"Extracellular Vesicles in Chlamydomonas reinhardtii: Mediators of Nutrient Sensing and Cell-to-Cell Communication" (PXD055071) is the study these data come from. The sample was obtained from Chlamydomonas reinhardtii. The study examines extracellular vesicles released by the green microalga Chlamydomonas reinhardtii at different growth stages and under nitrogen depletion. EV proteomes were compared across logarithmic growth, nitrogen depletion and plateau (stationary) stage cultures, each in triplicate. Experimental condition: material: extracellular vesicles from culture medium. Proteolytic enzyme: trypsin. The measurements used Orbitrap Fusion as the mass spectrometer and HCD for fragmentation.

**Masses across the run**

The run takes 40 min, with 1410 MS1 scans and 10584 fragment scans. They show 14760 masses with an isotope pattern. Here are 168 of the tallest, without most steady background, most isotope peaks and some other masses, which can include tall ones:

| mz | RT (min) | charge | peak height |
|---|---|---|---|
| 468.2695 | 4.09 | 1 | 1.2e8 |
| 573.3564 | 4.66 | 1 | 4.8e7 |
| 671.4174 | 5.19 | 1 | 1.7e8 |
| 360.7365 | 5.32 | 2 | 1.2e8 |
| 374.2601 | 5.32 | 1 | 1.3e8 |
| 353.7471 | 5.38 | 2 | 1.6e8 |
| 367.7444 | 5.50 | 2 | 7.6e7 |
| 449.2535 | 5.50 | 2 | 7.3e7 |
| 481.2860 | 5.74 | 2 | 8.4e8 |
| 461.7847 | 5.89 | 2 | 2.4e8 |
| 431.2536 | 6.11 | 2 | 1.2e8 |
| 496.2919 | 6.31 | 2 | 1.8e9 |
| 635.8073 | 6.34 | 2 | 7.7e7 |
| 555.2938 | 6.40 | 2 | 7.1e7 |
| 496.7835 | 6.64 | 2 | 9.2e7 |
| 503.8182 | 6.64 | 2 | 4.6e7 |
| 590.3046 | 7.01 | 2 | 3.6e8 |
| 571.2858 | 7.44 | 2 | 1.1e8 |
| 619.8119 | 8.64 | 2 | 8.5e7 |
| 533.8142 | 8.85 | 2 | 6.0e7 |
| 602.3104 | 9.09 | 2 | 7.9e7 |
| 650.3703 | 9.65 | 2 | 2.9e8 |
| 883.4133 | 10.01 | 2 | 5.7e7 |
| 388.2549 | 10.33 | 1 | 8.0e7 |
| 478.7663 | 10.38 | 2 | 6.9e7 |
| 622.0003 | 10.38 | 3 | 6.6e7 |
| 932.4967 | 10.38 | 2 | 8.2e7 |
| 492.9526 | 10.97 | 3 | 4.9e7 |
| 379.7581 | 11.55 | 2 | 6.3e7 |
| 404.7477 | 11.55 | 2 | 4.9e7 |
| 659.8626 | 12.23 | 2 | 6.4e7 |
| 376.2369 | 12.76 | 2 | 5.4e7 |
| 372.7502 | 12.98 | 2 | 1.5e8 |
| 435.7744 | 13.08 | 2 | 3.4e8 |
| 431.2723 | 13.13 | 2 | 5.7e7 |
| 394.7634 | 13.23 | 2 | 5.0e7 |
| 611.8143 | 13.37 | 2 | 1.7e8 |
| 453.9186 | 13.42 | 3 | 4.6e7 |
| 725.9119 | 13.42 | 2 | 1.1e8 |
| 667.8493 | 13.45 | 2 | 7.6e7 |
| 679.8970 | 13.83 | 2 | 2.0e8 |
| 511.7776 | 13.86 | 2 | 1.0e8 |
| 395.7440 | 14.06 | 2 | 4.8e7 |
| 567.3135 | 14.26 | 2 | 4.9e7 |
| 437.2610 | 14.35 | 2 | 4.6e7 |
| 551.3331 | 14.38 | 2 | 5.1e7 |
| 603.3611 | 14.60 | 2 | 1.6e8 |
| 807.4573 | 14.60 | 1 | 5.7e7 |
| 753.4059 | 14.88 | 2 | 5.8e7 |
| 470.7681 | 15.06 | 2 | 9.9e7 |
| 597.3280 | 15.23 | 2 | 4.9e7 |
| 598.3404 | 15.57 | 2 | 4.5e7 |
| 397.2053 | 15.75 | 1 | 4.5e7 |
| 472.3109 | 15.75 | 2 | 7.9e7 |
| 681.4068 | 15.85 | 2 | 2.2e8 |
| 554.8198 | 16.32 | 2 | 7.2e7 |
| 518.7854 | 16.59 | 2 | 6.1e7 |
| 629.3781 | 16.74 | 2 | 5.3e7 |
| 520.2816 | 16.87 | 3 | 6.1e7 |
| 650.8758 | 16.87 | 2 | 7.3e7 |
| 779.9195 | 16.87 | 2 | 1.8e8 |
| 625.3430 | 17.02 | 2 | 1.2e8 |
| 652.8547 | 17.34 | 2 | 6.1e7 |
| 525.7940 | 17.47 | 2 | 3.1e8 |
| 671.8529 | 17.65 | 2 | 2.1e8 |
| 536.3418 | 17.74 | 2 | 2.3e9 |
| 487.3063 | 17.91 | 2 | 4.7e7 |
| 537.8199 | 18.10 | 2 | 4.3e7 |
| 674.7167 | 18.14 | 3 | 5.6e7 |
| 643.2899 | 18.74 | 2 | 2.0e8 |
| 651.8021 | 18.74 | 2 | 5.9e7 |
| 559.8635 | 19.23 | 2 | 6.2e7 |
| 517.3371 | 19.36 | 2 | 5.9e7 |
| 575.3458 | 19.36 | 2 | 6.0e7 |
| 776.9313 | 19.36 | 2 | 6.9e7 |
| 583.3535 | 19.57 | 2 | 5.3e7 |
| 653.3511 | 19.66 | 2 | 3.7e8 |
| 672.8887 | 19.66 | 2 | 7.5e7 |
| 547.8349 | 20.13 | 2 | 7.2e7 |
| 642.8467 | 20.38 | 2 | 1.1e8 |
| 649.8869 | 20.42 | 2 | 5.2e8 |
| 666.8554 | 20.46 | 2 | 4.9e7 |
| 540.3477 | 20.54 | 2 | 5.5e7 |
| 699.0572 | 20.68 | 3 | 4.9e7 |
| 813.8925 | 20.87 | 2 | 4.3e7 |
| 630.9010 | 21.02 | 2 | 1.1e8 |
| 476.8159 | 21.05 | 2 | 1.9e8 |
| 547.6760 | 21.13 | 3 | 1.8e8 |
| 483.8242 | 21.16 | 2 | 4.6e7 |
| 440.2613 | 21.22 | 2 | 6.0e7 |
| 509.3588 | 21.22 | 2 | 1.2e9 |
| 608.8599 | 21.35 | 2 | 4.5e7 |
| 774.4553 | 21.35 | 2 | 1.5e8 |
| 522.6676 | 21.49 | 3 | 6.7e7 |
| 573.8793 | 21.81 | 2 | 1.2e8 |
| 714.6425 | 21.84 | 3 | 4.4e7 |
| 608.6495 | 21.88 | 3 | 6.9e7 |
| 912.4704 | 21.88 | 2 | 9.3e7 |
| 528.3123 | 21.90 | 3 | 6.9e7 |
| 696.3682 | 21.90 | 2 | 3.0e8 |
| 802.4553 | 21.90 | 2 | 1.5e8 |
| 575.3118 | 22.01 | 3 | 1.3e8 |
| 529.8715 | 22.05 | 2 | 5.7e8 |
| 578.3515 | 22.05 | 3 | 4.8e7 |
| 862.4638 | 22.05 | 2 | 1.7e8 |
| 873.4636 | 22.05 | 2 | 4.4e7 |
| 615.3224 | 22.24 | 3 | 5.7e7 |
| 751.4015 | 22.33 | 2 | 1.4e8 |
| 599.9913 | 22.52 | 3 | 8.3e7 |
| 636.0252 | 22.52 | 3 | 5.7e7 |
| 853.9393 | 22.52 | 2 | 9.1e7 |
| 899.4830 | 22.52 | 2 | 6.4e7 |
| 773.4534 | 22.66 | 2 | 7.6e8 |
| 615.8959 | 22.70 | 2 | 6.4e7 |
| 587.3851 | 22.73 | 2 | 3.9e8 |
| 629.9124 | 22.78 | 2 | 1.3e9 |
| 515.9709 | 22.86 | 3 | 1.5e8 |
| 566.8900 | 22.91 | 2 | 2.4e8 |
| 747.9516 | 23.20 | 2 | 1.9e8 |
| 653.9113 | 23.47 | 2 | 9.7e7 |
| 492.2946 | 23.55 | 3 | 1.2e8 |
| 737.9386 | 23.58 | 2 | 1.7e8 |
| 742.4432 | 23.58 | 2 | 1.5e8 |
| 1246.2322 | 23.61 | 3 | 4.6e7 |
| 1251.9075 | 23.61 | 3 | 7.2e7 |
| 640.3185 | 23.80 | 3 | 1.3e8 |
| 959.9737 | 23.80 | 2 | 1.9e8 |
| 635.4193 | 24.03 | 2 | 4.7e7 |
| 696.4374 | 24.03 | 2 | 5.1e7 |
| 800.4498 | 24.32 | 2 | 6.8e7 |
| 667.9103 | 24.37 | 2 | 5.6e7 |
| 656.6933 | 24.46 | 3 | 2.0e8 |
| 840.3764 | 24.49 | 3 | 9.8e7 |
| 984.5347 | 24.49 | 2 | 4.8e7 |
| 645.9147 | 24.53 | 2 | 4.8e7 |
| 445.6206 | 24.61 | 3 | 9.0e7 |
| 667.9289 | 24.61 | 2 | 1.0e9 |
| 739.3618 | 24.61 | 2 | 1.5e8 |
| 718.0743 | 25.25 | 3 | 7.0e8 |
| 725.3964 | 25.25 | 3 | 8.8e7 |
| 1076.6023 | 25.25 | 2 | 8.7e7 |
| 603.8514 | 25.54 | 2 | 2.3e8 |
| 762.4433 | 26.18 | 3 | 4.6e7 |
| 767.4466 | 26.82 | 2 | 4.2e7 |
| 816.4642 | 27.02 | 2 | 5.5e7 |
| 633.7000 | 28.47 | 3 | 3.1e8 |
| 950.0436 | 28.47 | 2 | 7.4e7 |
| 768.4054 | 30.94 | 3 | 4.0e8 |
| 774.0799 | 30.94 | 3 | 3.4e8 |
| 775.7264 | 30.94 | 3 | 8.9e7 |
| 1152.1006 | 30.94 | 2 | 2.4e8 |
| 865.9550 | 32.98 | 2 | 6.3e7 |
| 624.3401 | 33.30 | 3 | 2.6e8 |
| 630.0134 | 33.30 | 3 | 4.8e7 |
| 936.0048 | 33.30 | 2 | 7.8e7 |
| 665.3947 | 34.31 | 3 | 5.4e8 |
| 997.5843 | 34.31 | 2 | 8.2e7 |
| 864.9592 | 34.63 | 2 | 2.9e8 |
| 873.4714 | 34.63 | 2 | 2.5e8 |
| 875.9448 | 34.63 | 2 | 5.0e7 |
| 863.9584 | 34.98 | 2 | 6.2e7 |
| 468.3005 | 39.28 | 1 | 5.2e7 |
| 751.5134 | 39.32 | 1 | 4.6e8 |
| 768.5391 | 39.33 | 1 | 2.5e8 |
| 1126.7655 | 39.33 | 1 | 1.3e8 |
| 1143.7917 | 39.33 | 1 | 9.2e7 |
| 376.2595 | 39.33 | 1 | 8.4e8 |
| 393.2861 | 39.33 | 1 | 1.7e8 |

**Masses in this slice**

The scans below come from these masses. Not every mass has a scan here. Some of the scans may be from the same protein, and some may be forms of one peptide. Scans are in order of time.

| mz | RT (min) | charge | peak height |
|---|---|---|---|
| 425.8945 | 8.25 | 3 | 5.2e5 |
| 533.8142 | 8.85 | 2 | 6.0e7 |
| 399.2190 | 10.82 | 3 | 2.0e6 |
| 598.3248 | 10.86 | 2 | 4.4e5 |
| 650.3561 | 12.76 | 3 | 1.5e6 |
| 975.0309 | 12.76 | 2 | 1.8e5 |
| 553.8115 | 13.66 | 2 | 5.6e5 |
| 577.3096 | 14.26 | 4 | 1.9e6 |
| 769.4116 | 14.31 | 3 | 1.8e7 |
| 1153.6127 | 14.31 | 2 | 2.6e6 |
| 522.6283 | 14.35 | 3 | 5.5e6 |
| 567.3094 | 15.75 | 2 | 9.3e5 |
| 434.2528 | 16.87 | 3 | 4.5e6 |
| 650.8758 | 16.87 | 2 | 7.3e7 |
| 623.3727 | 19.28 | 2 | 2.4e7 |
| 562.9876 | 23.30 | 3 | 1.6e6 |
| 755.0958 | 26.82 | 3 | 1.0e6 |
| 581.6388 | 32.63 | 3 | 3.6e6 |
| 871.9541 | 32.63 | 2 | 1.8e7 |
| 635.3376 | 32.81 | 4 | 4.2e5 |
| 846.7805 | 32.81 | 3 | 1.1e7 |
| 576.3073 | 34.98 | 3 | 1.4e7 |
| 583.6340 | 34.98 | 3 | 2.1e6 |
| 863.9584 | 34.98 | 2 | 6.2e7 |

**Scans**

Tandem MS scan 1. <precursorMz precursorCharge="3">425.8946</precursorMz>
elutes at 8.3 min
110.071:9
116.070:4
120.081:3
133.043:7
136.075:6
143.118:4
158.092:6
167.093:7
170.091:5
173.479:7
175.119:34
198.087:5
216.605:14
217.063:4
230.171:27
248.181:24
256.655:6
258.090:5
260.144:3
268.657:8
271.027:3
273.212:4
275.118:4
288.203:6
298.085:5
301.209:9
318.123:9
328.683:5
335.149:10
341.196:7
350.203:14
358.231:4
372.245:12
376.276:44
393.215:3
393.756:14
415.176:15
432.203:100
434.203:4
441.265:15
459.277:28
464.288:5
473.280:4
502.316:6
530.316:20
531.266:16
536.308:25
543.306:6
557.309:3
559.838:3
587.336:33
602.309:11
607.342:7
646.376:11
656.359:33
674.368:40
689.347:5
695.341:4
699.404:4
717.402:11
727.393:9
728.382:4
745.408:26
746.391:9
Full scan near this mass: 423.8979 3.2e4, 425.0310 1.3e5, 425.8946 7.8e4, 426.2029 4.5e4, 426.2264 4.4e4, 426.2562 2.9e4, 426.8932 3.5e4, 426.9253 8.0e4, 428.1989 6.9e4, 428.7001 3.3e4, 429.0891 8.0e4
Top hit: [TMT6plex]-AASAGSAVPC[Carbamidomethyl]R - near certain, 99%
Annotated peaks:
* 133.043 = imm. C(cam)
* 158.092 = y1-NH3
* 175.119 = y1
* 216.605 = y3++
* 230.171 = tag ion
* 258.090 = PC[Carbamidomethyl] internal
* 273.212 = a1
* 301.209 = b1
* 318.123 = y2-NH3
* 335.149 = y2
* 372.245 = b2
* 415.176 = y3-NH3
* 432.203 = y3
* 441.265 = b3-H2O
* 459.277 = b3
* 502.316 = a4
* 530.316 = b4
* 531.266 = y4
* 587.336 = b5
* 602.309 = y5
* 646.376 = a6
* 656.359 = b6-H2O
* 674.368 = b6
* 689.347 = y6
* 727.393 = b7-H2O
* 745.408 = b7

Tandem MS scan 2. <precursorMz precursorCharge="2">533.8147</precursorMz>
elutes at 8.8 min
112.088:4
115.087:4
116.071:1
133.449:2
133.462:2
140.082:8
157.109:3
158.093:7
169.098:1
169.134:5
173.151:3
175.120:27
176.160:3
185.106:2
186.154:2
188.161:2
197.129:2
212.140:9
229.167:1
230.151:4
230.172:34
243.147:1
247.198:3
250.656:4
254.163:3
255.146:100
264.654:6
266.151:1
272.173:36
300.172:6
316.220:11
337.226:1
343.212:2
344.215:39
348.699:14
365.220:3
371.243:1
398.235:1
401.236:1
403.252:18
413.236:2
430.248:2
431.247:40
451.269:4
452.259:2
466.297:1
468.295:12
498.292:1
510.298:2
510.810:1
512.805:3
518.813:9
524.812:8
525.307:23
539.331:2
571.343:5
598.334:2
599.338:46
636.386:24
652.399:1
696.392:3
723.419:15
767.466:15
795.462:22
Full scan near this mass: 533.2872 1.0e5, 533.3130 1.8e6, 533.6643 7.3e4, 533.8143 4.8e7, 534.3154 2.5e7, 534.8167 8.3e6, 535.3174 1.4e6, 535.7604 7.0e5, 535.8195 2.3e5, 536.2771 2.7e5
Top hit: [TMT6plex]-NSPAPVPR - near certain, 99%
Annotated peaks:
* 112.088 = imm. R-NH3
* 157.109 = y1-H2O
* 158.093 = y1-NH3
* 169.098 = PA internal
* 169.134 = PV-CO internal
* 175.120 = y1
* 197.129 = PV internal
* 230.172 = tag ion
* 254.163 = y2-H2O
* 255.146 = y2-NH3
* 266.151 = PAP internal
* 272.173 = y2
* 316.220 = a1
* 344.215 = b1
* 365.220 = PAPV internal
* 371.243 = y3
* 403.252 = a2
* 413.236 = b2-H2O
* 431.247 = b2
* 451.269 = y4-NH3
* 468.295 = y4
* 524.812 = precursor-H2O++
* 525.307 = precursor-NH3++
* 539.331 = y5
* 571.343 = a4
* 599.338 = b4
* 636.386 = y6
* 696.392 = b5
* 723.419 = y7
* 767.466 = a6
* 795.462 = b6

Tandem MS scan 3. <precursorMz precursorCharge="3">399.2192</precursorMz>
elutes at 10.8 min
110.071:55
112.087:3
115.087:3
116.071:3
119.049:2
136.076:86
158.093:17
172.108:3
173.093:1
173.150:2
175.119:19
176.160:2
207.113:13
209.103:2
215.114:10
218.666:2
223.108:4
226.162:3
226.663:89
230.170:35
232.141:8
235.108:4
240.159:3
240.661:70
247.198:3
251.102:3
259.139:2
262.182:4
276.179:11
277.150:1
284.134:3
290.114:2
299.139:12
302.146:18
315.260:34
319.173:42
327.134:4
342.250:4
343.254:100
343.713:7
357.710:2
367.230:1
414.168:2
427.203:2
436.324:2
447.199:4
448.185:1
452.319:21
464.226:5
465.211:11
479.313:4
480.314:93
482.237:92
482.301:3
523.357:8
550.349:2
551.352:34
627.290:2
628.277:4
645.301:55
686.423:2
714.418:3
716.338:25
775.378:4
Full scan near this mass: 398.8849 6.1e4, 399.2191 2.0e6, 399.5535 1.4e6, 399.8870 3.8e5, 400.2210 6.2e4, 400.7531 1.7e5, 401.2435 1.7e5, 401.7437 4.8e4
Top hit: [TMT6plex]-LHAYYSGR - near certain, 99%
Annotated peaks:
* 110.071 = imm. H
* 112.087 = imm. R-NH3
* 136.076 = imm. Y
* 158.093 = y1-NH3
* 175.119 = y1
* 207.113 = AY-CO internal
* 209.103 = HA internal
* 215.114 = y2-NH3
* 223.108 = YS-CO internal
* 230.170 = tag ion
* 232.141 = y2
* 235.108 = AY internal
* 240.661 = b2++
* 251.102 = YS internal
* 276.179 = b3++
* 299.139 = YY-CO internal
* 302.146 = y3-NH3
* 315.260 = a1
* 319.173 = y3
* 327.134 = YY internal
* 343.254 = b1
* 357.710 = b4++
* 414.168 = YYS internal
* 427.203 = y7++
* 452.319 = a2
* 464.226 = y4-H2O
* 465.211 = y4-NH3
* 480.314 = b2
* 482.237 = y4
* 523.357 = a3
* 551.352 = b3
* 627.290 = y5-H2O
* 628.277 = y5-NH3
* 645.301 = y5
* 686.423 = a4
* 714.418 = b4
* 716.338 = y6

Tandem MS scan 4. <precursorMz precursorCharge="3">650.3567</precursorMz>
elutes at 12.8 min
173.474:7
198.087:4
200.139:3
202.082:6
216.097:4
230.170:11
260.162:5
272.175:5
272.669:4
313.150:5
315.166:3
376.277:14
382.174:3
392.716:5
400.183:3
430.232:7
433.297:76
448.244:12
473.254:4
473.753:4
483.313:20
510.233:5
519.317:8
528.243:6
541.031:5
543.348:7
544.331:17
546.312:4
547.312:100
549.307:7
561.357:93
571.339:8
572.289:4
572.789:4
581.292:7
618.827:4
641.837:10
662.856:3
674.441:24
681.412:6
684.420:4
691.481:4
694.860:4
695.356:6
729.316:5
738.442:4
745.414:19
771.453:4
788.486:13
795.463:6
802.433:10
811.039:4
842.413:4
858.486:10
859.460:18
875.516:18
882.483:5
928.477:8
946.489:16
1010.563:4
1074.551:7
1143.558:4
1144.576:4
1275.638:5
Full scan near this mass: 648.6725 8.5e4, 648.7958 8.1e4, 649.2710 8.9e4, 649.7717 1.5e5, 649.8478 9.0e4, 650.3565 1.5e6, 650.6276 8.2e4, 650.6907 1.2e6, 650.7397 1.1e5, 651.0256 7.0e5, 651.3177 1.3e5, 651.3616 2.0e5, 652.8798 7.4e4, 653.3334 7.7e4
Top hit: [TMT6plex]-M[Oxidation]AVPTGGSQSNIQGK[TMT6plex] - near certain, 99%
Annotated peaks:
* 198.087 = SQ-H2O internal
* 202.082 = SN internal
* 216.097 = SQ internal
* 230.170 = tag ion
* 272.669 = y3-NH3++
* 313.150 = PTGG internal
* 315.166 = SNI internal
* 376.277 = y1
* 400.183 = PTGGS internal
* 430.232 = b2-H2O
* 433.297 = y2
* 448.244 = b2
* 483.313 = b3-CH4SO
* 519.317 = a3
* 528.243 = PTGGSQ internal
* 543.348 = y3-H2O
* 544.331 = y3-NH3
* 547.312 = b3
* 561.357 = y3
* 674.441 = y4
* 681.412 = b5-CH4SO
* 738.442 = b6-CH4SO
* 745.414 = b5
* 771.453 = y5-NH3
* 788.486 = y5
* 795.463 = b7-CH4SO
* 802.433 = b6
* 858.486 = y6-NH3
* 859.460 = b7
* 875.516 = y6
* 928.477 = b8-H2O
* 946.489 = b8
* 1074.551 = b9

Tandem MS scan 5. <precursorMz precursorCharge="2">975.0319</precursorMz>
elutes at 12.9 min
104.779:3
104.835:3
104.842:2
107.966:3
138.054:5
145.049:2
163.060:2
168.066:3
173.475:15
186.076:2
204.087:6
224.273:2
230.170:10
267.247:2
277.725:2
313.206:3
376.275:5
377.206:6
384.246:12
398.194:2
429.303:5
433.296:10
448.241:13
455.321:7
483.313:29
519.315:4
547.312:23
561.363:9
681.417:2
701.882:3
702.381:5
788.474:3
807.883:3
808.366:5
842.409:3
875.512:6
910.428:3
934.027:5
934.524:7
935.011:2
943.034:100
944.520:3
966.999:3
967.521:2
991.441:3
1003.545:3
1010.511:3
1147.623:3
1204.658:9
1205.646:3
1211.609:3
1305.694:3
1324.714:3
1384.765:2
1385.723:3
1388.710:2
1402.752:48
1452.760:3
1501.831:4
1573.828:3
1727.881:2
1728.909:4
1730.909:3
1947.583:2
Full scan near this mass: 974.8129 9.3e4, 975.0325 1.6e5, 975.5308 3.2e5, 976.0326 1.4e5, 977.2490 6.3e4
Same neutral mass as scan 4, at another charge and at about the same time. The peaks in common include that scan's b2, b3, y1, y2, y3, y5 and y6.
Top hit: [TMT6plex]-M[Oxidation]AVPTGGSQSNIQGK[TMT6plex] - near certain, 99%
Annotated peaks:
* 230.170 = tag ion
* 376.275 = y1
* 377.206 = b1
* 384.246 = b2-CH4SO
* 433.296 = y2
* 448.241 = b2
* 483.313 = b3-CH4SO
* 519.315 = a3
* 547.312 = b3
* 561.363 = y3
* 681.417 = b5-CH4SO
* 701.882 = y12++
* 702.381 = y12++ isotope
* 788.474 = y5
* 875.512 = y6
* 943.034 = precursor-CH4SO++
* 1147.623 = y9
* 1204.658 = y10
* 1305.694 = y11
* 1324.714 = b12-CH4SO
* 1384.765 = y12-H2O
* 1385.723 = y12-NH3
* 1388.710 = b12
* 1402.752 = y12
* 1452.760 = b13-CH4SO
* 1501.831 = y13

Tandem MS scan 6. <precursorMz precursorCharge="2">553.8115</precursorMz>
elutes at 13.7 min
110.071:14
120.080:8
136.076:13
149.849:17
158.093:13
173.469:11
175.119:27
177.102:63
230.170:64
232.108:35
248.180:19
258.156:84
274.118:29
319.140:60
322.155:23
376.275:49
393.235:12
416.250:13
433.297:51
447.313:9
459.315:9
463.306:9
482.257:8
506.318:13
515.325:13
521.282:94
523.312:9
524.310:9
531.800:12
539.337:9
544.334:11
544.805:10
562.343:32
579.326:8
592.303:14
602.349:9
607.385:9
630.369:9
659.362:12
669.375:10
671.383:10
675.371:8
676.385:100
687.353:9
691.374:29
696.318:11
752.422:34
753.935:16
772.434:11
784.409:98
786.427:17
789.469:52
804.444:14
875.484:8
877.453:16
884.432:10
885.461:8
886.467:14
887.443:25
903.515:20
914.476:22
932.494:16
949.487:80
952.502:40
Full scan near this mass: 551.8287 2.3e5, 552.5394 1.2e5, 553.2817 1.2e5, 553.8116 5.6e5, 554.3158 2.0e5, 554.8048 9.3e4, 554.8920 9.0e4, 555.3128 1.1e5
Top hit: [TMT6plex]-WVSTTAGR - very likely, 90%
Annotated peaks:
* 158.093 = y1-NH3
* 175.119 = y1
* 230.170 = tag ion
* 416.250 = b1
* 515.325 = b2
* 544.805 = precursor-H2O++
* 592.303 = y6
* 602.349 = b3
* 691.374 = y7
* 786.427 = b5-H2O
* 804.444 = b5
* 875.484 = b6
* 932.494 = b7

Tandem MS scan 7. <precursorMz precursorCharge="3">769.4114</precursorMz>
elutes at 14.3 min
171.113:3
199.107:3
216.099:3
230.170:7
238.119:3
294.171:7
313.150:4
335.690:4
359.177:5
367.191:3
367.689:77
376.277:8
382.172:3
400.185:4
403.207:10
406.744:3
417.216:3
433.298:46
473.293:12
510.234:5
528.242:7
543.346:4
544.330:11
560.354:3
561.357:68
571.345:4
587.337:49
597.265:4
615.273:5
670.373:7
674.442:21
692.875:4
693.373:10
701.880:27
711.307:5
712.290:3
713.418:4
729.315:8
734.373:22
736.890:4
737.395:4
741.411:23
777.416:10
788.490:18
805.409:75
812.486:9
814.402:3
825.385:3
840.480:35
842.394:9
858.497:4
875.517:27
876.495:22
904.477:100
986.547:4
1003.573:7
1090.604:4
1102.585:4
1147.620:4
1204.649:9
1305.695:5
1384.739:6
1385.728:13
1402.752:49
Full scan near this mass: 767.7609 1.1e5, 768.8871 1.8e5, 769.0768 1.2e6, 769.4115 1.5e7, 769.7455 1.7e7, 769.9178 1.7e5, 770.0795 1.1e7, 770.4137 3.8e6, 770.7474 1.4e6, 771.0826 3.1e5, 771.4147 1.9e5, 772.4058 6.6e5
Compared with scan 5, the neutral mass is about 357.16 Da heavier. Shared peaks include that scan's y3, y5, y6, y9, y10, y11, y12 and y12++. Moved by the same mass: that scan's b1 to 734.373 (b5 here), b2 to 805.409 (b6 here), b3 to 904.477 (b7 here).
Top hit: [TMT6plex]-SGVNM[Oxidation]AVPTGGSQSNIQGK[TMT6plex] - near certain, 99%
Annotated peaks:
* 171.113 = AV internal
* 199.107 = PT internal
* 216.099 = SQ internal
* 230.170 = tag ion
* 313.150 = PTGG internal
* 376.277 = y1
* 400.185 = PTGGS internal
* 433.298 = y2
* 473.293 = b3
* 528.242 = PTGGSQ internal
* 543.346 = y3-H2O
* 544.330 = y3-NH3
* 561.357 = y3
* 587.337 = b4
* 670.373 = b5-CH4SO
* 674.442 = y4
* 692.875 = y12-H2O++
* 701.880 = y12++
* 734.373 = b5
* 741.411 = b6-CH4SO
* 777.416 = a6
* 788.490 = y5
* 805.409 = b6
* 840.480 = b7-CH4SO
* 858.497 = y6-NH3
* 875.517 = y6
* 904.477 = b7
* 986.547 = y7-NH3
* 1003.573 = y7
* 1090.604 = y8
* 1102.585 = b9
* 1147.620 = y9
* 1204.649 = y10
* 1305.695 = y11
* 1384.739 = y12-H2O
* 1385.728 = y12-NH3
* 1402.752 = y12

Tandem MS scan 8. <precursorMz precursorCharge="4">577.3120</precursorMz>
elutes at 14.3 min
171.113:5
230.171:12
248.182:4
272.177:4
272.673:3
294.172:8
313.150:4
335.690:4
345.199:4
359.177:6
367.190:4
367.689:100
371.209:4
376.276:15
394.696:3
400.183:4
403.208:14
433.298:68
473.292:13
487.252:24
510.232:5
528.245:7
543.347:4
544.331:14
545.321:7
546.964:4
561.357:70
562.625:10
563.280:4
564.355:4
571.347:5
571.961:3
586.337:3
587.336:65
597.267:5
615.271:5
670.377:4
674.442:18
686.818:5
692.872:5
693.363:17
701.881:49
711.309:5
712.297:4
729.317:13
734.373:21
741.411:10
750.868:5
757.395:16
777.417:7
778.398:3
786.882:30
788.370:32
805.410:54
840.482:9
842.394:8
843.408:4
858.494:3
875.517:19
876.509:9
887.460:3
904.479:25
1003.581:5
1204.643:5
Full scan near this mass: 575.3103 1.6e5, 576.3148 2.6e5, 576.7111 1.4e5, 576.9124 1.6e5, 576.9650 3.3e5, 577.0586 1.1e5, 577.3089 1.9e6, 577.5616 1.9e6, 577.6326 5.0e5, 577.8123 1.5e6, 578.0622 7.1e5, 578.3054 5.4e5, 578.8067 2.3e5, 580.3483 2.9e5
Same neutral mass as scan 7, at another charge and at about the same time. Recurring here: that scan's y1, y2, y3, y4, y6, y7, y10 and y12++.
Top hit: [TMT6plex]-SGVNM[Oxidation]AVPTGGSQSNIQGK[TMT6plex] - near certain, 99%
Annotated peaks:
* 171.113 = AV internal
* 230.171 = tag ion
* 272.673 = y3-NH3++
* 313.150 = PTGG internal
* 376.276 = y1
* 400.183 = PTGGS internal
* 433.298 = y2
* 473.292 = b3
* 528.245 = PTGGSQ internal
* 543.347 = y3-H2O
* 544.331 = y3-NH3
* 561.357 = y3
* 587.336 = b4
* 670.377 = b5-CH4SO
* 674.442 = y4
* 692.872 = y12-H2O++
* 693.363 = y12-NH3++
* 701.881 = y12++
* 734.373 = b5
* 741.411 = b6-CH4SO
* 777.417 = a6
* 805.410 = b6
* 840.482 = b7-CH4SO
* 858.494 = y6-NH3
* 875.517 = y6
* 887.460 = b7-NH3
* 904.479 = b7
* 1003.581 = y7
* 1204.643 = y10

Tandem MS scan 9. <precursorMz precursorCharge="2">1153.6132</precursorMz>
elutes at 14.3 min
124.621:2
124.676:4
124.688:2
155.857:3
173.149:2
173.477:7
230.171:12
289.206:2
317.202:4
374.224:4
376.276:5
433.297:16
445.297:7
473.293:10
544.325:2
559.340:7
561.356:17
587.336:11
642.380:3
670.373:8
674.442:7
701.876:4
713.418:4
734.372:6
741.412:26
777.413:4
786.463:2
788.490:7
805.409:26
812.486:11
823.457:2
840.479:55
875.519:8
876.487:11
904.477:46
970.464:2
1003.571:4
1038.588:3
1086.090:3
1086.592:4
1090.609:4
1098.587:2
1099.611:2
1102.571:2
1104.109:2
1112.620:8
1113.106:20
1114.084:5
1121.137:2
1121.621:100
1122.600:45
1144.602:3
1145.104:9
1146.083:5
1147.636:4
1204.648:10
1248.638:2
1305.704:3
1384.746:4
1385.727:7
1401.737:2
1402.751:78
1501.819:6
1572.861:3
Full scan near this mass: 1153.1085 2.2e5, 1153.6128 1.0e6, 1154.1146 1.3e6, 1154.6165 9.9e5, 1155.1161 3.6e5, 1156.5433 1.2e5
The same neutral mass as scan 7, at another charge and at about the same time. Recurring here: scan 7's y6, y7, y8, y9, y10, y11, y12 and y12++.
Top hit: [TMT6plex]-SGVNM[Oxidation]AVPTGGSQSNIQGK[TMT6plex] - near certain, 99%
Annotated peaks:
* 230.171 = tag ion
* 289.206 = a1
* 317.202 = b1
* 374.224 = b2
* 376.276 = y1
* 433.297 = y2
* 445.297 = a3
* 473.293 = b3
* 544.325 = y3-NH3
* 559.340 = a4
* 561.356 = y3
* 587.336 = b4
* 670.373 = b5-CH4SO
* 674.442 = y4
* 701.876 = y12++
* 734.372 = b5
* 741.412 = b6-CH4SO
* 777.413 = a6
* 788.490 = y5
* 805.409 = b6
* 840.479 = b7-CH4SO
* 875.519 = y6
* 876.487 = a7
* 904.477 = b7
* 1003.571 = y7
* 1090.609 = y8
* 1102.571 = b9
* 1121.621 = precursor-CH4SO++
* 1144.602 = precursor-H2O++
* 1145.104 = precursor-NH3++
* 1147.636 = y9
* 1204.648 = y10
* 1305.704 = y11
* 1384.746 = y12-H2O
* 1385.727 = y12-NH3
* 1402.751 = y12
* 1501.819 = y13
* 1572.861 = y14

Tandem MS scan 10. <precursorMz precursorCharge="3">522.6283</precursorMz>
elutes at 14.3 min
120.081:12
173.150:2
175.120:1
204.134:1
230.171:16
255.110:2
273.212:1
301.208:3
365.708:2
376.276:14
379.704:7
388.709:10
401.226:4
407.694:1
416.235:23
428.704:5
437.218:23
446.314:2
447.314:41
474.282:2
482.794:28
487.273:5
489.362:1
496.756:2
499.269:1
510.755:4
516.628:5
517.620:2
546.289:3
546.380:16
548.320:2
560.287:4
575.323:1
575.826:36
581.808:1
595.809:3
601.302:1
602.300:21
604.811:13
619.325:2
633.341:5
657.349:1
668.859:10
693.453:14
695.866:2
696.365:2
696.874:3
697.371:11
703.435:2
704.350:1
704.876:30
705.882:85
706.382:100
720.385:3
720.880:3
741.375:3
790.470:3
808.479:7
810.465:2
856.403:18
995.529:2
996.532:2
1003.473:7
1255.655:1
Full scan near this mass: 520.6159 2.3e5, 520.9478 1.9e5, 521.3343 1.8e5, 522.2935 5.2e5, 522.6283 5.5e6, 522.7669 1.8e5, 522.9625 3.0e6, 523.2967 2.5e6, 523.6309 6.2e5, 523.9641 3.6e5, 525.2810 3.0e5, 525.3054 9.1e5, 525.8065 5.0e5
Top hit: [TMT6plex]-ADADRDFVAK[TMT6plex] - near certain, 99%
Annotated peaks:
* 120.081 = imm. F
* 230.171 = tag ion
* 273.212 = a1
* 301.208 = b1
* 376.276 = y1
* 379.704 = b5++
* 416.235 = b2
* 428.704 = b6-NH3++
* 437.218 = b6++
* 447.314 = y2
* 474.282 = y6-NH3++
* 482.794 = y6++
* 487.273 = b3
* 510.755 = b7++
* 516.628 = precursor-H2O+++
* 546.380 = y3
* 560.287 = b8++
* 575.826 = y8++
* 595.809 = b9++
* 602.300 = b4
* 633.341 = y9++
* 693.453 = y4
* 741.375 = b5-NH3
* 790.470 = y5-H2O
* 808.479 = y5
* 856.403 = b6-NH3
* 1003.473 = b7-NH3

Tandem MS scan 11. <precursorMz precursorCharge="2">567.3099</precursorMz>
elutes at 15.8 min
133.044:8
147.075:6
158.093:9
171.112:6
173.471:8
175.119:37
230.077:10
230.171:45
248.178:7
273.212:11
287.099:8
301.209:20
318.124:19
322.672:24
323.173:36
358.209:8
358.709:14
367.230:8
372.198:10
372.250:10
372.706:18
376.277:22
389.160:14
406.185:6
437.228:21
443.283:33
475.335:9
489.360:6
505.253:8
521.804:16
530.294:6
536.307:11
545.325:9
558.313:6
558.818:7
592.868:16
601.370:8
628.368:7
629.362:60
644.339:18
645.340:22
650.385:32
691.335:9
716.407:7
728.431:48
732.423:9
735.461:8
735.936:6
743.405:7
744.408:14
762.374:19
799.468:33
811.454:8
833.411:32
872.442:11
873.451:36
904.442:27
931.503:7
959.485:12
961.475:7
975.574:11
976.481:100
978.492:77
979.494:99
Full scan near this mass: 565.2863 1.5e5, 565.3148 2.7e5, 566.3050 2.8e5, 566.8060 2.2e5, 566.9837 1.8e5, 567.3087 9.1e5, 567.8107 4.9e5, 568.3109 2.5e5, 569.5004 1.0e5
Top hit: [TMT6plex]-AAAWVAC[Carbamidomethyl]R - near certain, 99%
Annotated peaks:
* 133.044 = imm. C(cam)
* 158.093 = y1-NH3
* 175.119 = y1
* 230.171 = tag ion
* 273.212 = a1
* 301.209 = b1
* 318.124 = y2-NH3
* 389.160 = y3-NH3
* 406.185 = y3
* 443.283 = b3
* 505.253 = y4
* 601.370 = a4
* 629.362 = b4
* 691.335 = y5
* 728.431 = b5
* 762.374 = y6
* 799.468 = b6
* 833.411 = y7

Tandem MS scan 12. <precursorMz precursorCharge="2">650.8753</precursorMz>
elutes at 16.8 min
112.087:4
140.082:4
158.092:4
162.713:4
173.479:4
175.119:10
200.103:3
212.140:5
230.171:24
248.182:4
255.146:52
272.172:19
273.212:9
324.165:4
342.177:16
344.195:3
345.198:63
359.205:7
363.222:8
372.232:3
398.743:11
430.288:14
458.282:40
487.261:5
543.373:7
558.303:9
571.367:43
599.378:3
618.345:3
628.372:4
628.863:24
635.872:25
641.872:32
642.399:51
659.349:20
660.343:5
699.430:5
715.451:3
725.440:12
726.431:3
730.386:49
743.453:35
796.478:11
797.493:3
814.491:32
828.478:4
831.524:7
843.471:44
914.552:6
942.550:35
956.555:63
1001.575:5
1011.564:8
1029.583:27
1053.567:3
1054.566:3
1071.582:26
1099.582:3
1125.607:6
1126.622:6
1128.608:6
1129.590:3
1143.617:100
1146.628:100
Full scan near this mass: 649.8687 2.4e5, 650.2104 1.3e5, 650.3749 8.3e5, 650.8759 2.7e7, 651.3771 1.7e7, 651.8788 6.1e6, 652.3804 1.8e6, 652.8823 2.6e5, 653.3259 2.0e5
Top hit: [TMT6plex]-DLLATAQSPR - near certain, 99%
Annotated peaks:
* 112.087 = imm. R-NH3
* 158.092 = y1-NH3
* 175.119 = y1
* 200.103 = AQ internal
* 230.171 = tag ion
* 255.146 = y2-NH3
* 272.172 = y2
* 342.177 = y3-NH3
* 345.198 = b1
* 359.205 = y3
* 430.288 = a2
* 458.282 = b2
* 487.261 = y4
* 543.373 = a3
* 558.303 = y5
* 571.367 = b3
* 641.872 = precursor-H2O++
* 642.399 = b4
* 659.349 = y6
* 725.440 = b5-H2O
* 730.386 = y7
* 743.453 = b5
* 796.478 = b6-H2O
* 814.491 = b6
* 843.471 = y8
* 914.552 = a7
* 942.550 = b7
* 956.555 = y9
* 1011.564 = b8-H2O
* 1029.583 = b8

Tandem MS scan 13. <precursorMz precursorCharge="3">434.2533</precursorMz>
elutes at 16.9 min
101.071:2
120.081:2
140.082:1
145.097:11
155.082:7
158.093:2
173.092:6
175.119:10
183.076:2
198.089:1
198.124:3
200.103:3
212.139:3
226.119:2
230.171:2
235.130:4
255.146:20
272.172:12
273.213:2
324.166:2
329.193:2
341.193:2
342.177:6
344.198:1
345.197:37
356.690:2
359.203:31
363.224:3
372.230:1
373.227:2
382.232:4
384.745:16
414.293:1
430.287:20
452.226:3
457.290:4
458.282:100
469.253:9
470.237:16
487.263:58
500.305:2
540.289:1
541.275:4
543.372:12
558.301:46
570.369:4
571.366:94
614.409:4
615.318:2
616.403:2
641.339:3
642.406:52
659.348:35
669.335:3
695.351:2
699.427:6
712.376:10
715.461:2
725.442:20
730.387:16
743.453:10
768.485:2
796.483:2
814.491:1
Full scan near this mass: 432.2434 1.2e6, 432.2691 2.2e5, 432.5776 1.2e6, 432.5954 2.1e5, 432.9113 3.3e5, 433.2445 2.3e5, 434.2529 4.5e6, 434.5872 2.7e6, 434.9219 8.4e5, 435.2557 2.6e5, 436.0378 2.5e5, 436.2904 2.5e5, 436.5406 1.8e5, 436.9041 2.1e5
Same neutral mass as scan 12, at another charge and at about the same time. Recurring here: scan 12's b6, y1, y2, y3, y4, y5, y6 and y7.
Top hit: [TMT6plex]-DLLATAQSPR - near certain, 99%
Annotated peaks:
* 101.071 = imm. Q
* 145.097 = AT-CO internal
* 155.082 = AT-H2O internal
* 158.093 = y1-NH3
* 173.092 = AT internal
* 175.119 = y1
* 200.103 = AQ internal
* 230.171 = tag ion
* 235.130 = y4-H2O++
* 255.146 = y2-NH3
* 272.172 = y2
* 341.193 = y3-H2O
* 342.177 = y3-NH3
* 345.197 = b1
* 356.690 = y7-H2O++
* 359.203 = y3
* 430.287 = a2
* 458.282 = b2
* 469.253 = y4-H2O
* 470.237 = y4-NH3
* 487.263 = y4
* 540.289 = y5-H2O
* 541.275 = y5-NH3
* 543.372 = a3
* 558.301 = y5
* 571.366 = b3
* 614.409 = a4
* 641.339 = y6-H2O
* 642.406 = b4
* 659.348 = y6
* 712.376 = y7-H2O
* 715.461 = a5
* 725.442 = b5-H2O
* 730.387 = y7
* 743.453 = b5
* 796.483 = b6-H2O
* 814.491 = b6

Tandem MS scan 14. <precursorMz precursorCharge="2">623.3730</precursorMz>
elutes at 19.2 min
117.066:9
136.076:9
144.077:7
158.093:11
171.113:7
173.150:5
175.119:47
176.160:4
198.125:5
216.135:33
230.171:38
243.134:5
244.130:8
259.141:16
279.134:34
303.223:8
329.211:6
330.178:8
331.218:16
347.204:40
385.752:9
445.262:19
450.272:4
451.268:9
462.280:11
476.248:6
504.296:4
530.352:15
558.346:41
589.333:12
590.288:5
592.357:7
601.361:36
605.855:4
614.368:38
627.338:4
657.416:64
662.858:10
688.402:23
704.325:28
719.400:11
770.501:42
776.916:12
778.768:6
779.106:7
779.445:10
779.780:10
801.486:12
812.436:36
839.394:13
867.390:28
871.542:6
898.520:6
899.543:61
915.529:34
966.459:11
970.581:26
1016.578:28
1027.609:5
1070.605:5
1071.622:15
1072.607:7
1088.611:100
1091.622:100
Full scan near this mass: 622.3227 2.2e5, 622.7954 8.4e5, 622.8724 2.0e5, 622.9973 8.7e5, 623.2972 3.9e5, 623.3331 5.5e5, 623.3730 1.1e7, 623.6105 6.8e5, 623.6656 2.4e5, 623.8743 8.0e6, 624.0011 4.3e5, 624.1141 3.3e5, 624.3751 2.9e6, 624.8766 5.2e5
Top hit: [TMT6plex]-TNIVLEATR - near certain, 99%
Annotated peaks:
* 158.093 = y1-NH3
* 175.119 = y1
* 230.171 = tag ion
* 243.134 = LE internal
* 259.141 = y2-NH3
* 303.223 = a1
* 330.178 = y3-NH3
* 331.218 = b1
* 347.204 = y3
* 445.262 = b2
* 476.248 = y4
* 530.352 = a3
* 558.346 = b3
* 589.333 = y5
* 614.368 = precursor-H2O++
* 657.416 = b4
* 688.402 = y6
* 770.501 = b5
* 801.486 = y7
* 871.542 = a6
* 899.543 = b6
* 915.529 = y8
* 970.581 = b7
* 1071.622 = b8

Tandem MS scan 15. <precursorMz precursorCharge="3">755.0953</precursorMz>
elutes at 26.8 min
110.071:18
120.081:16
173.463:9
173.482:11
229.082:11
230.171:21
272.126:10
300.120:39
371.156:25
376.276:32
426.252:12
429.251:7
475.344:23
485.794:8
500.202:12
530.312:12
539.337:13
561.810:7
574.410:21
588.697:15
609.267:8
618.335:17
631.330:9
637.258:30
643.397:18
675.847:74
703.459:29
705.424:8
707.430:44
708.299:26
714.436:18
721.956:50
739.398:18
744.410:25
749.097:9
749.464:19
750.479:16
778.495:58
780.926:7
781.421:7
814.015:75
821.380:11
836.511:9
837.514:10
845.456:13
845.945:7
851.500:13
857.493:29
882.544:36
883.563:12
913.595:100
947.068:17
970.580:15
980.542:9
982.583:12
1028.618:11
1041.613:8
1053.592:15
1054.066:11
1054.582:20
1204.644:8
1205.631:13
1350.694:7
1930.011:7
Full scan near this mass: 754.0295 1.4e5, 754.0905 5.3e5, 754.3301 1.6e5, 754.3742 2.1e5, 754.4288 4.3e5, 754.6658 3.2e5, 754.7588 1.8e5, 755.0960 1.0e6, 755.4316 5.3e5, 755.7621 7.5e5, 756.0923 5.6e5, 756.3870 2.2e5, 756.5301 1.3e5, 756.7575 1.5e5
Top hit: [Acetyl]-ADAAEHALGK[TMT6plex]DPIEVVK[TMT6plex] - near certain, 99%
Annotated peaks:
* 110.071 = imm. H
* 229.082 = b2
* 230.171 = tag ion
* 272.126 = a3
* 300.120 = b3
* 371.156 = b4
* 376.276 = y1
* 475.344 = y2
* 500.202 = b5
* 530.312 = GK[TMT6plex]D internal
* 574.410 = y3
* 609.267 = a6
* 618.335 = b10++
* 637.258 = b6
* 643.397 = LGK[TMT6plex]D internal
* 675.847 = b11++
* 703.459 = y4
* 708.299 = b7
* 721.956 = y9++
* 749.097 = precursor-H2O+++
* 778.495 = y10++
* 814.015 = y11++
* 821.380 = b8
* 882.544 = y12++
* 913.595 = y6
* 947.068 = y13++
* 982.583 = y14++
* 1028.618 = y7
* 1350.694 = b11

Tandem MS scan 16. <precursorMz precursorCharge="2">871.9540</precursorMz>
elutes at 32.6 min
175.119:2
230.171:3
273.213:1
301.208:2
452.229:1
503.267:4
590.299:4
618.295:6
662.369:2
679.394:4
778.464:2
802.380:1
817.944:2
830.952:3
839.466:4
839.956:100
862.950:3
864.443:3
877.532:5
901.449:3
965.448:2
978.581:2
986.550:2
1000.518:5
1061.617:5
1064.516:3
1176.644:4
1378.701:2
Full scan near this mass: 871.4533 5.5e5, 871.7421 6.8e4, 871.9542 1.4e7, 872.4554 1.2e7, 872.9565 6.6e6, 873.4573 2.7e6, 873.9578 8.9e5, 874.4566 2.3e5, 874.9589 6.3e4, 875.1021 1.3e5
Top hit: [TMT6plex]-ASDDM[Oxidation]TVVPLFFR - near certain, 99%
Annotated peaks:
* 175.119 = y1
* 230.171 = tag ion
* 273.213 = a1
* 301.208 = b1
* 452.229 = y3-NH3
* 503.267 = b3
* 590.299 = a4
* 618.295 = b4
* 662.369 = y5-NH3
* 679.394 = y5
* 778.464 = y6
* 802.380 = b6-CH4SO
* 839.956 = precursor-CH4SO++
* 862.950 = precursor-H2O++
* 877.532 = y7
* 901.449 = b7-CH4SO
* 965.448 = b7
* 978.581 = y8
* 1000.518 = b8-CH4SO
* 1061.617 = y9-CH4SO
* 1064.516 = b8
* 1176.644 = y10-CH4SO
* 1378.701 = y12-CH4SO

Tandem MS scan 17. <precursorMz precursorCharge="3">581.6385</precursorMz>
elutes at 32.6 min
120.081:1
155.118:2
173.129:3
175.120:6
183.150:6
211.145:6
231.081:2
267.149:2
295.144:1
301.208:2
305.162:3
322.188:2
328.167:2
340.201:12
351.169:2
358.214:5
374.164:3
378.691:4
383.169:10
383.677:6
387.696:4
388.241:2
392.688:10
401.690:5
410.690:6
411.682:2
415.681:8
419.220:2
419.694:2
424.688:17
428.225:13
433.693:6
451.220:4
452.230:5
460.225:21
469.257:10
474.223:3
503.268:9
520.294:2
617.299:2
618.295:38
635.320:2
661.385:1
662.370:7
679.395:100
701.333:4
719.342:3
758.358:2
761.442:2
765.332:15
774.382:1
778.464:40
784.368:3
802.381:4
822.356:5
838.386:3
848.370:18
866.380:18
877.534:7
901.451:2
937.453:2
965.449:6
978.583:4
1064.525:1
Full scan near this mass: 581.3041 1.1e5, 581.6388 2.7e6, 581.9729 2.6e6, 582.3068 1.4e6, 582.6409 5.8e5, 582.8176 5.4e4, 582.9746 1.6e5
Same neutral mass as scan 16, in a different charge state and at about the same time. Shared peaks include that scan's b4, b7, b8, y1, y5, y6, y7 and y8.
Top hit: [TMT6plex]-ASDDM[Oxidation]TVVPLFFR - near certain, 99%
Annotated peaks:
* 120.081 = imm. F
* 175.120 = y1
* 183.150 = PL-CO internal
* 211.145 = PL internal
* 267.149 = FF-CO internal
* 295.144 = FF internal
* 301.208 = b1
* 305.162 = y2-NH3
* 322.188 = y2
* 340.201 = y5++
* 358.214 = PLF internal
* 388.241 = b2
* 452.230 = y3-NH3
* 469.257 = y3
* 503.268 = b3
* 618.295 = b4
* 662.370 = y5-NH3
* 679.395 = y5
* 701.333 = b5-CH4SO
* 761.442 = y6-NH3
* 765.332 = b5
* 778.464 = y6
* 802.381 = b6-CH4SO
* 838.386 = a6
* 848.370 = b6-H2O
* 866.380 = b6
* 877.534 = y7
* 901.451 = b7-CH4SO
* 937.453 = a7
* 965.449 = b7
* 978.583 = y8
* 1064.525 = b8

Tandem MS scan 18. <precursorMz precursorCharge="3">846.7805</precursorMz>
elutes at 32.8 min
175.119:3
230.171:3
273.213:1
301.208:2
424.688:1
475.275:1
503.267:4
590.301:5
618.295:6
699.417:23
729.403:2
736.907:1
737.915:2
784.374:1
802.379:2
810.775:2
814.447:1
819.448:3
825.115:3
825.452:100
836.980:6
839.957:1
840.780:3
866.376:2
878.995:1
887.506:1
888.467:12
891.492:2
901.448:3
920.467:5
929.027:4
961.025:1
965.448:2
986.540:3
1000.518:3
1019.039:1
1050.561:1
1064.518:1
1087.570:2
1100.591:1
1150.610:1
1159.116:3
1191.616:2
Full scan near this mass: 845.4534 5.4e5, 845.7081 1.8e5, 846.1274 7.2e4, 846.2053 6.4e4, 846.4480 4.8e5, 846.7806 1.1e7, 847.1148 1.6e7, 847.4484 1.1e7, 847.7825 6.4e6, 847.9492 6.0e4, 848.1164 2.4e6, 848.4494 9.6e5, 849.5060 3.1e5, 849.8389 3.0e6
Against scan 17, this peptide measures about 795.43 Da heavier. Shared peaks include that scan's b1, b3, b4, b6, b7, b8 and y1. Shifted by that mass, divided by the ion's charge: that scan's y5++ to 737.915 (y12++ here).
Top hit: [TMT6plex]-ASDDM[Oxidation]TVVPLFFRDPVQISR - near certain, 99%
Annotated peaks:
* 175.119 = y1
* 230.171 = tag ion
* 273.213 = a1
* 301.208 = b1
* 475.275 = a3
* 503.267 = b3
* 590.301 = a4
* 618.295 = b4
* 699.417 = y6
* 729.403 = y12-NH3++
* 737.915 = y12++
* 802.379 = b6-CH4SO
* 814.447 = y7
* 825.452 = precursor-CH4SO+++
* 836.980 = y14++
* 840.780 = precursor-H2O+++
* 866.376 = b6
* 878.995 = y15-NH3++
* 887.506 = y15++
* 901.448 = b7-CH4SO
* 920.467 = b14++
* 929.027 = y16-CH4SO++
* 961.025 = y16++
* 965.448 = b7
* 1000.518 = b8-CH4SO
* 1064.518 = b8
* 1100.591 = y9-NH3

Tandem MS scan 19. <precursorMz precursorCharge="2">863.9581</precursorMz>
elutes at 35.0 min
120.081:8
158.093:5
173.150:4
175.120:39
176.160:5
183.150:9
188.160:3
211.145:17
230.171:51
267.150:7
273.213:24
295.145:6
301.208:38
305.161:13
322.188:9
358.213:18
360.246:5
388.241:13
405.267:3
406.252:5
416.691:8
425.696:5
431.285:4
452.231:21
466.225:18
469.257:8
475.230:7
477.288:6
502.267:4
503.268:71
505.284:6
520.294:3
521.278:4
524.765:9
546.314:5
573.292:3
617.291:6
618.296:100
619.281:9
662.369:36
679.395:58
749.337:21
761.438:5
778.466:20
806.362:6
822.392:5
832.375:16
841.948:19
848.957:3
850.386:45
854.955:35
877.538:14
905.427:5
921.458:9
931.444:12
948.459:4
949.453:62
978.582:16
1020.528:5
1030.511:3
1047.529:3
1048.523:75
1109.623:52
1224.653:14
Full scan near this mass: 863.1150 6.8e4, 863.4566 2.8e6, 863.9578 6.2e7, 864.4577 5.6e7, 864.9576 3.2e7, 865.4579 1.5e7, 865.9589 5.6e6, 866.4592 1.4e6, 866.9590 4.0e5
Against scan 16, this peptide measures about 15.99 Da lighter. Recurring here: scan 16's b1, b3, b4, y1, y5, y6, y7 and y8. Shifted by that mass: that scan's b7 to 949.453, b8 to 1048.523.
Top hit: [TMT6plex]-ASDDMTVVPLFFR - near certain, 99%
Annotated peaks:
* 120.081 = imm. F
* 158.093 = y1-NH3
* 175.120 = y1
* 183.150 = PL-CO internal
* 211.145 = PL internal
* 230.171 = tag ion
* 267.150 = FF-CO internal
* 273.213 = a1
* 295.145 = FF internal
* 301.208 = b1
* 305.161 = y2-NH3
* 322.188 = y2
* 358.213 = PLF internal
* 360.246 = a2
* 388.241 = b2
* 452.231 = y3-NH3
* 469.257 = y3
* 503.268 = b3
* 505.284 = PLFF internal
* 546.314 = y9-H2O++
* 618.296 = b4
* 662.369 = y5-NH3
* 679.395 = y5
* 749.337 = b5
* 761.438 = y6-NH3
* 778.466 = y6
* 822.392 = a6
* 832.375 = b6-H2O
* 850.386 = b6
* 854.955 = precursor-H2O++
* 877.538 = y7
* 921.458 = a7
* 931.444 = b7-H2O
* 949.453 = b7
* 978.582 = y8
* 1020.528 = a8
* 1030.511 = b8-H2O
* 1048.523 = b8
* 1109.623 = y9
* 1224.653 = y10

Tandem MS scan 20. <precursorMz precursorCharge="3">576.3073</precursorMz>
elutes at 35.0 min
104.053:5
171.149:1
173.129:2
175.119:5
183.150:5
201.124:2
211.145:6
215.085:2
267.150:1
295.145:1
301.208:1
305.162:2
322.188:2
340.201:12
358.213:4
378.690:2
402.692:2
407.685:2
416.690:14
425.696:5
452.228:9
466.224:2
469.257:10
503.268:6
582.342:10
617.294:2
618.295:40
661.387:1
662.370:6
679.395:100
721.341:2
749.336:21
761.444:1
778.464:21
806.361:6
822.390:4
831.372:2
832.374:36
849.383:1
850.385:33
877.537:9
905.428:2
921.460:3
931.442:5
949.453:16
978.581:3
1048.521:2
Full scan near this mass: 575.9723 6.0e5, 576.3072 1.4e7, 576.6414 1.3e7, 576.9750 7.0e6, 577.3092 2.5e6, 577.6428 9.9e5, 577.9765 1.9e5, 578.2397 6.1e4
The same neutral mass as scan 19, in a different charge state and at about the same time. Shared peaks include that scan's b8, y1, y2, y3, y5, y6, y7 and y8.
Top hit: [TMT6plex]-ASDDMTVVPLFFR - near certain, 99%
Annotated peaks:
* 104.053 = imm. M
* 173.129 = TV-CO internal
* 175.119 = y1
* 183.150 = PL-CO internal
* 201.124 = TV internal
* 211.145 = PL internal
* 267.150 = FF-CO internal
* 295.145 = FF internal
* 301.208 = b1
* 305.162 = y2-NH3
* 322.188 = y2
* 340.201 = y5++
* 358.213 = PLF internal
* 452.228 = y3-NH3
* 469.257 = y3
* 503.268 = b3
* 582.342 = y4
* 618.295 = b4
* 662.370 = y5-NH3
* 679.395 = y5
* 721.341 = a5
* 749.336 = b5
* 761.444 = y6-NH3
* 778.464 = y6
* 822.390 = a6
* 832.374 = b6-H2O
* 850.385 = b6
* 877.537 = y7
* 921.460 = a7
* 931.442 = b7-H2O
* 949.453 = b7
* 978.581 = y8
* 1048.521 = b8

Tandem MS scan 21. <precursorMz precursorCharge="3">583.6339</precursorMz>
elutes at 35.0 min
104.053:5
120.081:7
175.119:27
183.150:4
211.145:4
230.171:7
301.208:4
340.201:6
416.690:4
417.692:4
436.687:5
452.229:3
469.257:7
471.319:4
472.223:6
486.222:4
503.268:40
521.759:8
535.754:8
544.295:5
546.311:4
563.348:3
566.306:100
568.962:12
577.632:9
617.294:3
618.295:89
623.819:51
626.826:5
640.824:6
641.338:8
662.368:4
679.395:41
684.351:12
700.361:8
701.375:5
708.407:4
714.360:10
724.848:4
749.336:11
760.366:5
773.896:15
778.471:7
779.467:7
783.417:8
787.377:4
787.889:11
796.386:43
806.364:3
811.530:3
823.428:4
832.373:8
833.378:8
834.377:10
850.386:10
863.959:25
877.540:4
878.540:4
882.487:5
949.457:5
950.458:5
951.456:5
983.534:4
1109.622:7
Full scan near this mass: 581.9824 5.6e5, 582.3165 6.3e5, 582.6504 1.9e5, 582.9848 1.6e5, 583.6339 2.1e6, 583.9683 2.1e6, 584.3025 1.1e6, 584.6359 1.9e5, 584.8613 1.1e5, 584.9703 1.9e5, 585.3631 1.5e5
Top hit: unidentified

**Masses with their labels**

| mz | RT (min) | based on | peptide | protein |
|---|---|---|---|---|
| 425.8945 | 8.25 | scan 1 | [TMT6plex]-AASAGSAVPC[Carbamidomethyl]R | SRCR domain-containing protein (A0A2K3DUW9) |
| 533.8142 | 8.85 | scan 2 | [TMT6plex]-NSPAPVPR | Uncharacterized protein (A0A2K3CXM6) |
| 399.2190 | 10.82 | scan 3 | [TMT6plex]-LHAYYSGR | Uncharacterized protein (A0A2K3CXM6) |
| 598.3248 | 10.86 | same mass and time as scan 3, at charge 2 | [TMT6plex]-LHAYYSGR | Uncharacterized protein (A0A2K3CXM6) |
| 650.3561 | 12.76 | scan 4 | [TMT6plex]-M[Oxidation]AVPTGGSQSNIQGK[TMT6plex] | Uncharacterized protein (A0A2K3E0A7) |
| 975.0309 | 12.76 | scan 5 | [TMT6plex]-M[Oxidation]AVPTGGSQSNIQGK[TMT6plex] | Uncharacterized protein (A0A2K3E0A7) |
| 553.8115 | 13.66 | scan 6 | [TMT6plex]-WVSTTAGR | EGF-like domain-containing protein (A0A2K3DHY6) |
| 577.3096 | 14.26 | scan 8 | [TMT6plex]-SGVNM[Oxidation]AVPTGGSQSNIQGK[TMT6plex] | Uncharacterized protein (A0A2K3E0A7) |
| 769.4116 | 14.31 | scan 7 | [TMT6plex]-SGVNM[Oxidation]AVPTGGSQSNIQGK[TMT6plex] | Uncharacterized protein (A0A2K3E0A7) |
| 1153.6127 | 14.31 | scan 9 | [TMT6plex]-SGVNM[Oxidation]AVPTGGSQSNIQGK[TMT6plex] | Uncharacterized protein (A0A2K3E0A7) |
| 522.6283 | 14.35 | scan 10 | [TMT6plex]-ADADRDFVAK[TMT6plex] | Uncharacterized protein (A0A2K3E0A7) |
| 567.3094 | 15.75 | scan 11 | [TMT6plex]-AAAWVAC[Carbamidomethyl]R | SRCR domain-containing protein (A0A2K3DUW9) |
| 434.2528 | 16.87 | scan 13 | [TMT6plex]-DLLATAQSPR | Uncharacterized protein (A0A2K3CXM6) |
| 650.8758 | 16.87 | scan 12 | [TMT6plex]-DLLATAQSPR | Uncharacterized protein (A0A2K3CXM6) |
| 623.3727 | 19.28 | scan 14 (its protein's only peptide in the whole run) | [TMT6plex]-TNIVLEATR | Allene oxide cyclase barrel-like domain-containing protein (A8HMY6) (rests on one peptide) |
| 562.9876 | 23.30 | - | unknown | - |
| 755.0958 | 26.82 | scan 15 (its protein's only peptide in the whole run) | [Acetyl]-ADAAEHALGK[TMT6plex]DPIEVVK[TMT6plex] | Reticulon-like protein (A8JAH1) (rests on one peptide) |
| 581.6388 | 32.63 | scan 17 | [TMT6plex]-ASDDM[Oxidation]TVVPLFFR | Uncharacterized protein (A0A2K3E0A7) |
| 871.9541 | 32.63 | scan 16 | [TMT6plex]-ASDDM[Oxidation]TVVPLFFR | Uncharacterized protein (A0A2K3E0A7) |
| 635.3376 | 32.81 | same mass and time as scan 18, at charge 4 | [TMT6plex]-ASDDM[Oxidation]TVVPLFFRDPVQISR | Uncharacterized protein (A0A2K3E0A7) |
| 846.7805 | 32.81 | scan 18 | [TMT6plex]-ASDDM[Oxidation]TVVPLFFRDPVQISR | Uncharacterized protein (A0A2K3E0A7) |
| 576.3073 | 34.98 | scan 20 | [TMT6plex]-ASDDMTVVPLFFR | Uncharacterized protein (A0A2K3E0A7) |
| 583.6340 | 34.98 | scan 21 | unknown | - |
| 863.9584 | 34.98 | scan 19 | [TMT6plex]-ASDDMTVVPLFFR | Uncharacterized protein (A0A2K3E0A7) |

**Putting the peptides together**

- Scans 1 and 11: 2 peptides of SRCR domain-containing protein (CHLRE_04g230536v5, A0A2K3DUW9). These scans cover residues 921-939 of its 955 residues.
- Scans 2, 3, 12 and 13: 3 peptides of Uncharacterized protein (CHLRE_14g616700v5, A0A2K3CXM6). These scans cover residues 70-79, 837-844 and 949-956 of its 964 residues.
- Scans 4, 5, 7, 8, 9, 10, 16, 17, 18, 19 and 20: 5 peptides of Uncharacterized protein (CHLRE_02g077850v5, A0A2K3E0A7). These scans cover residues 101-110, 634-653 and 712-730 of its 783 residues.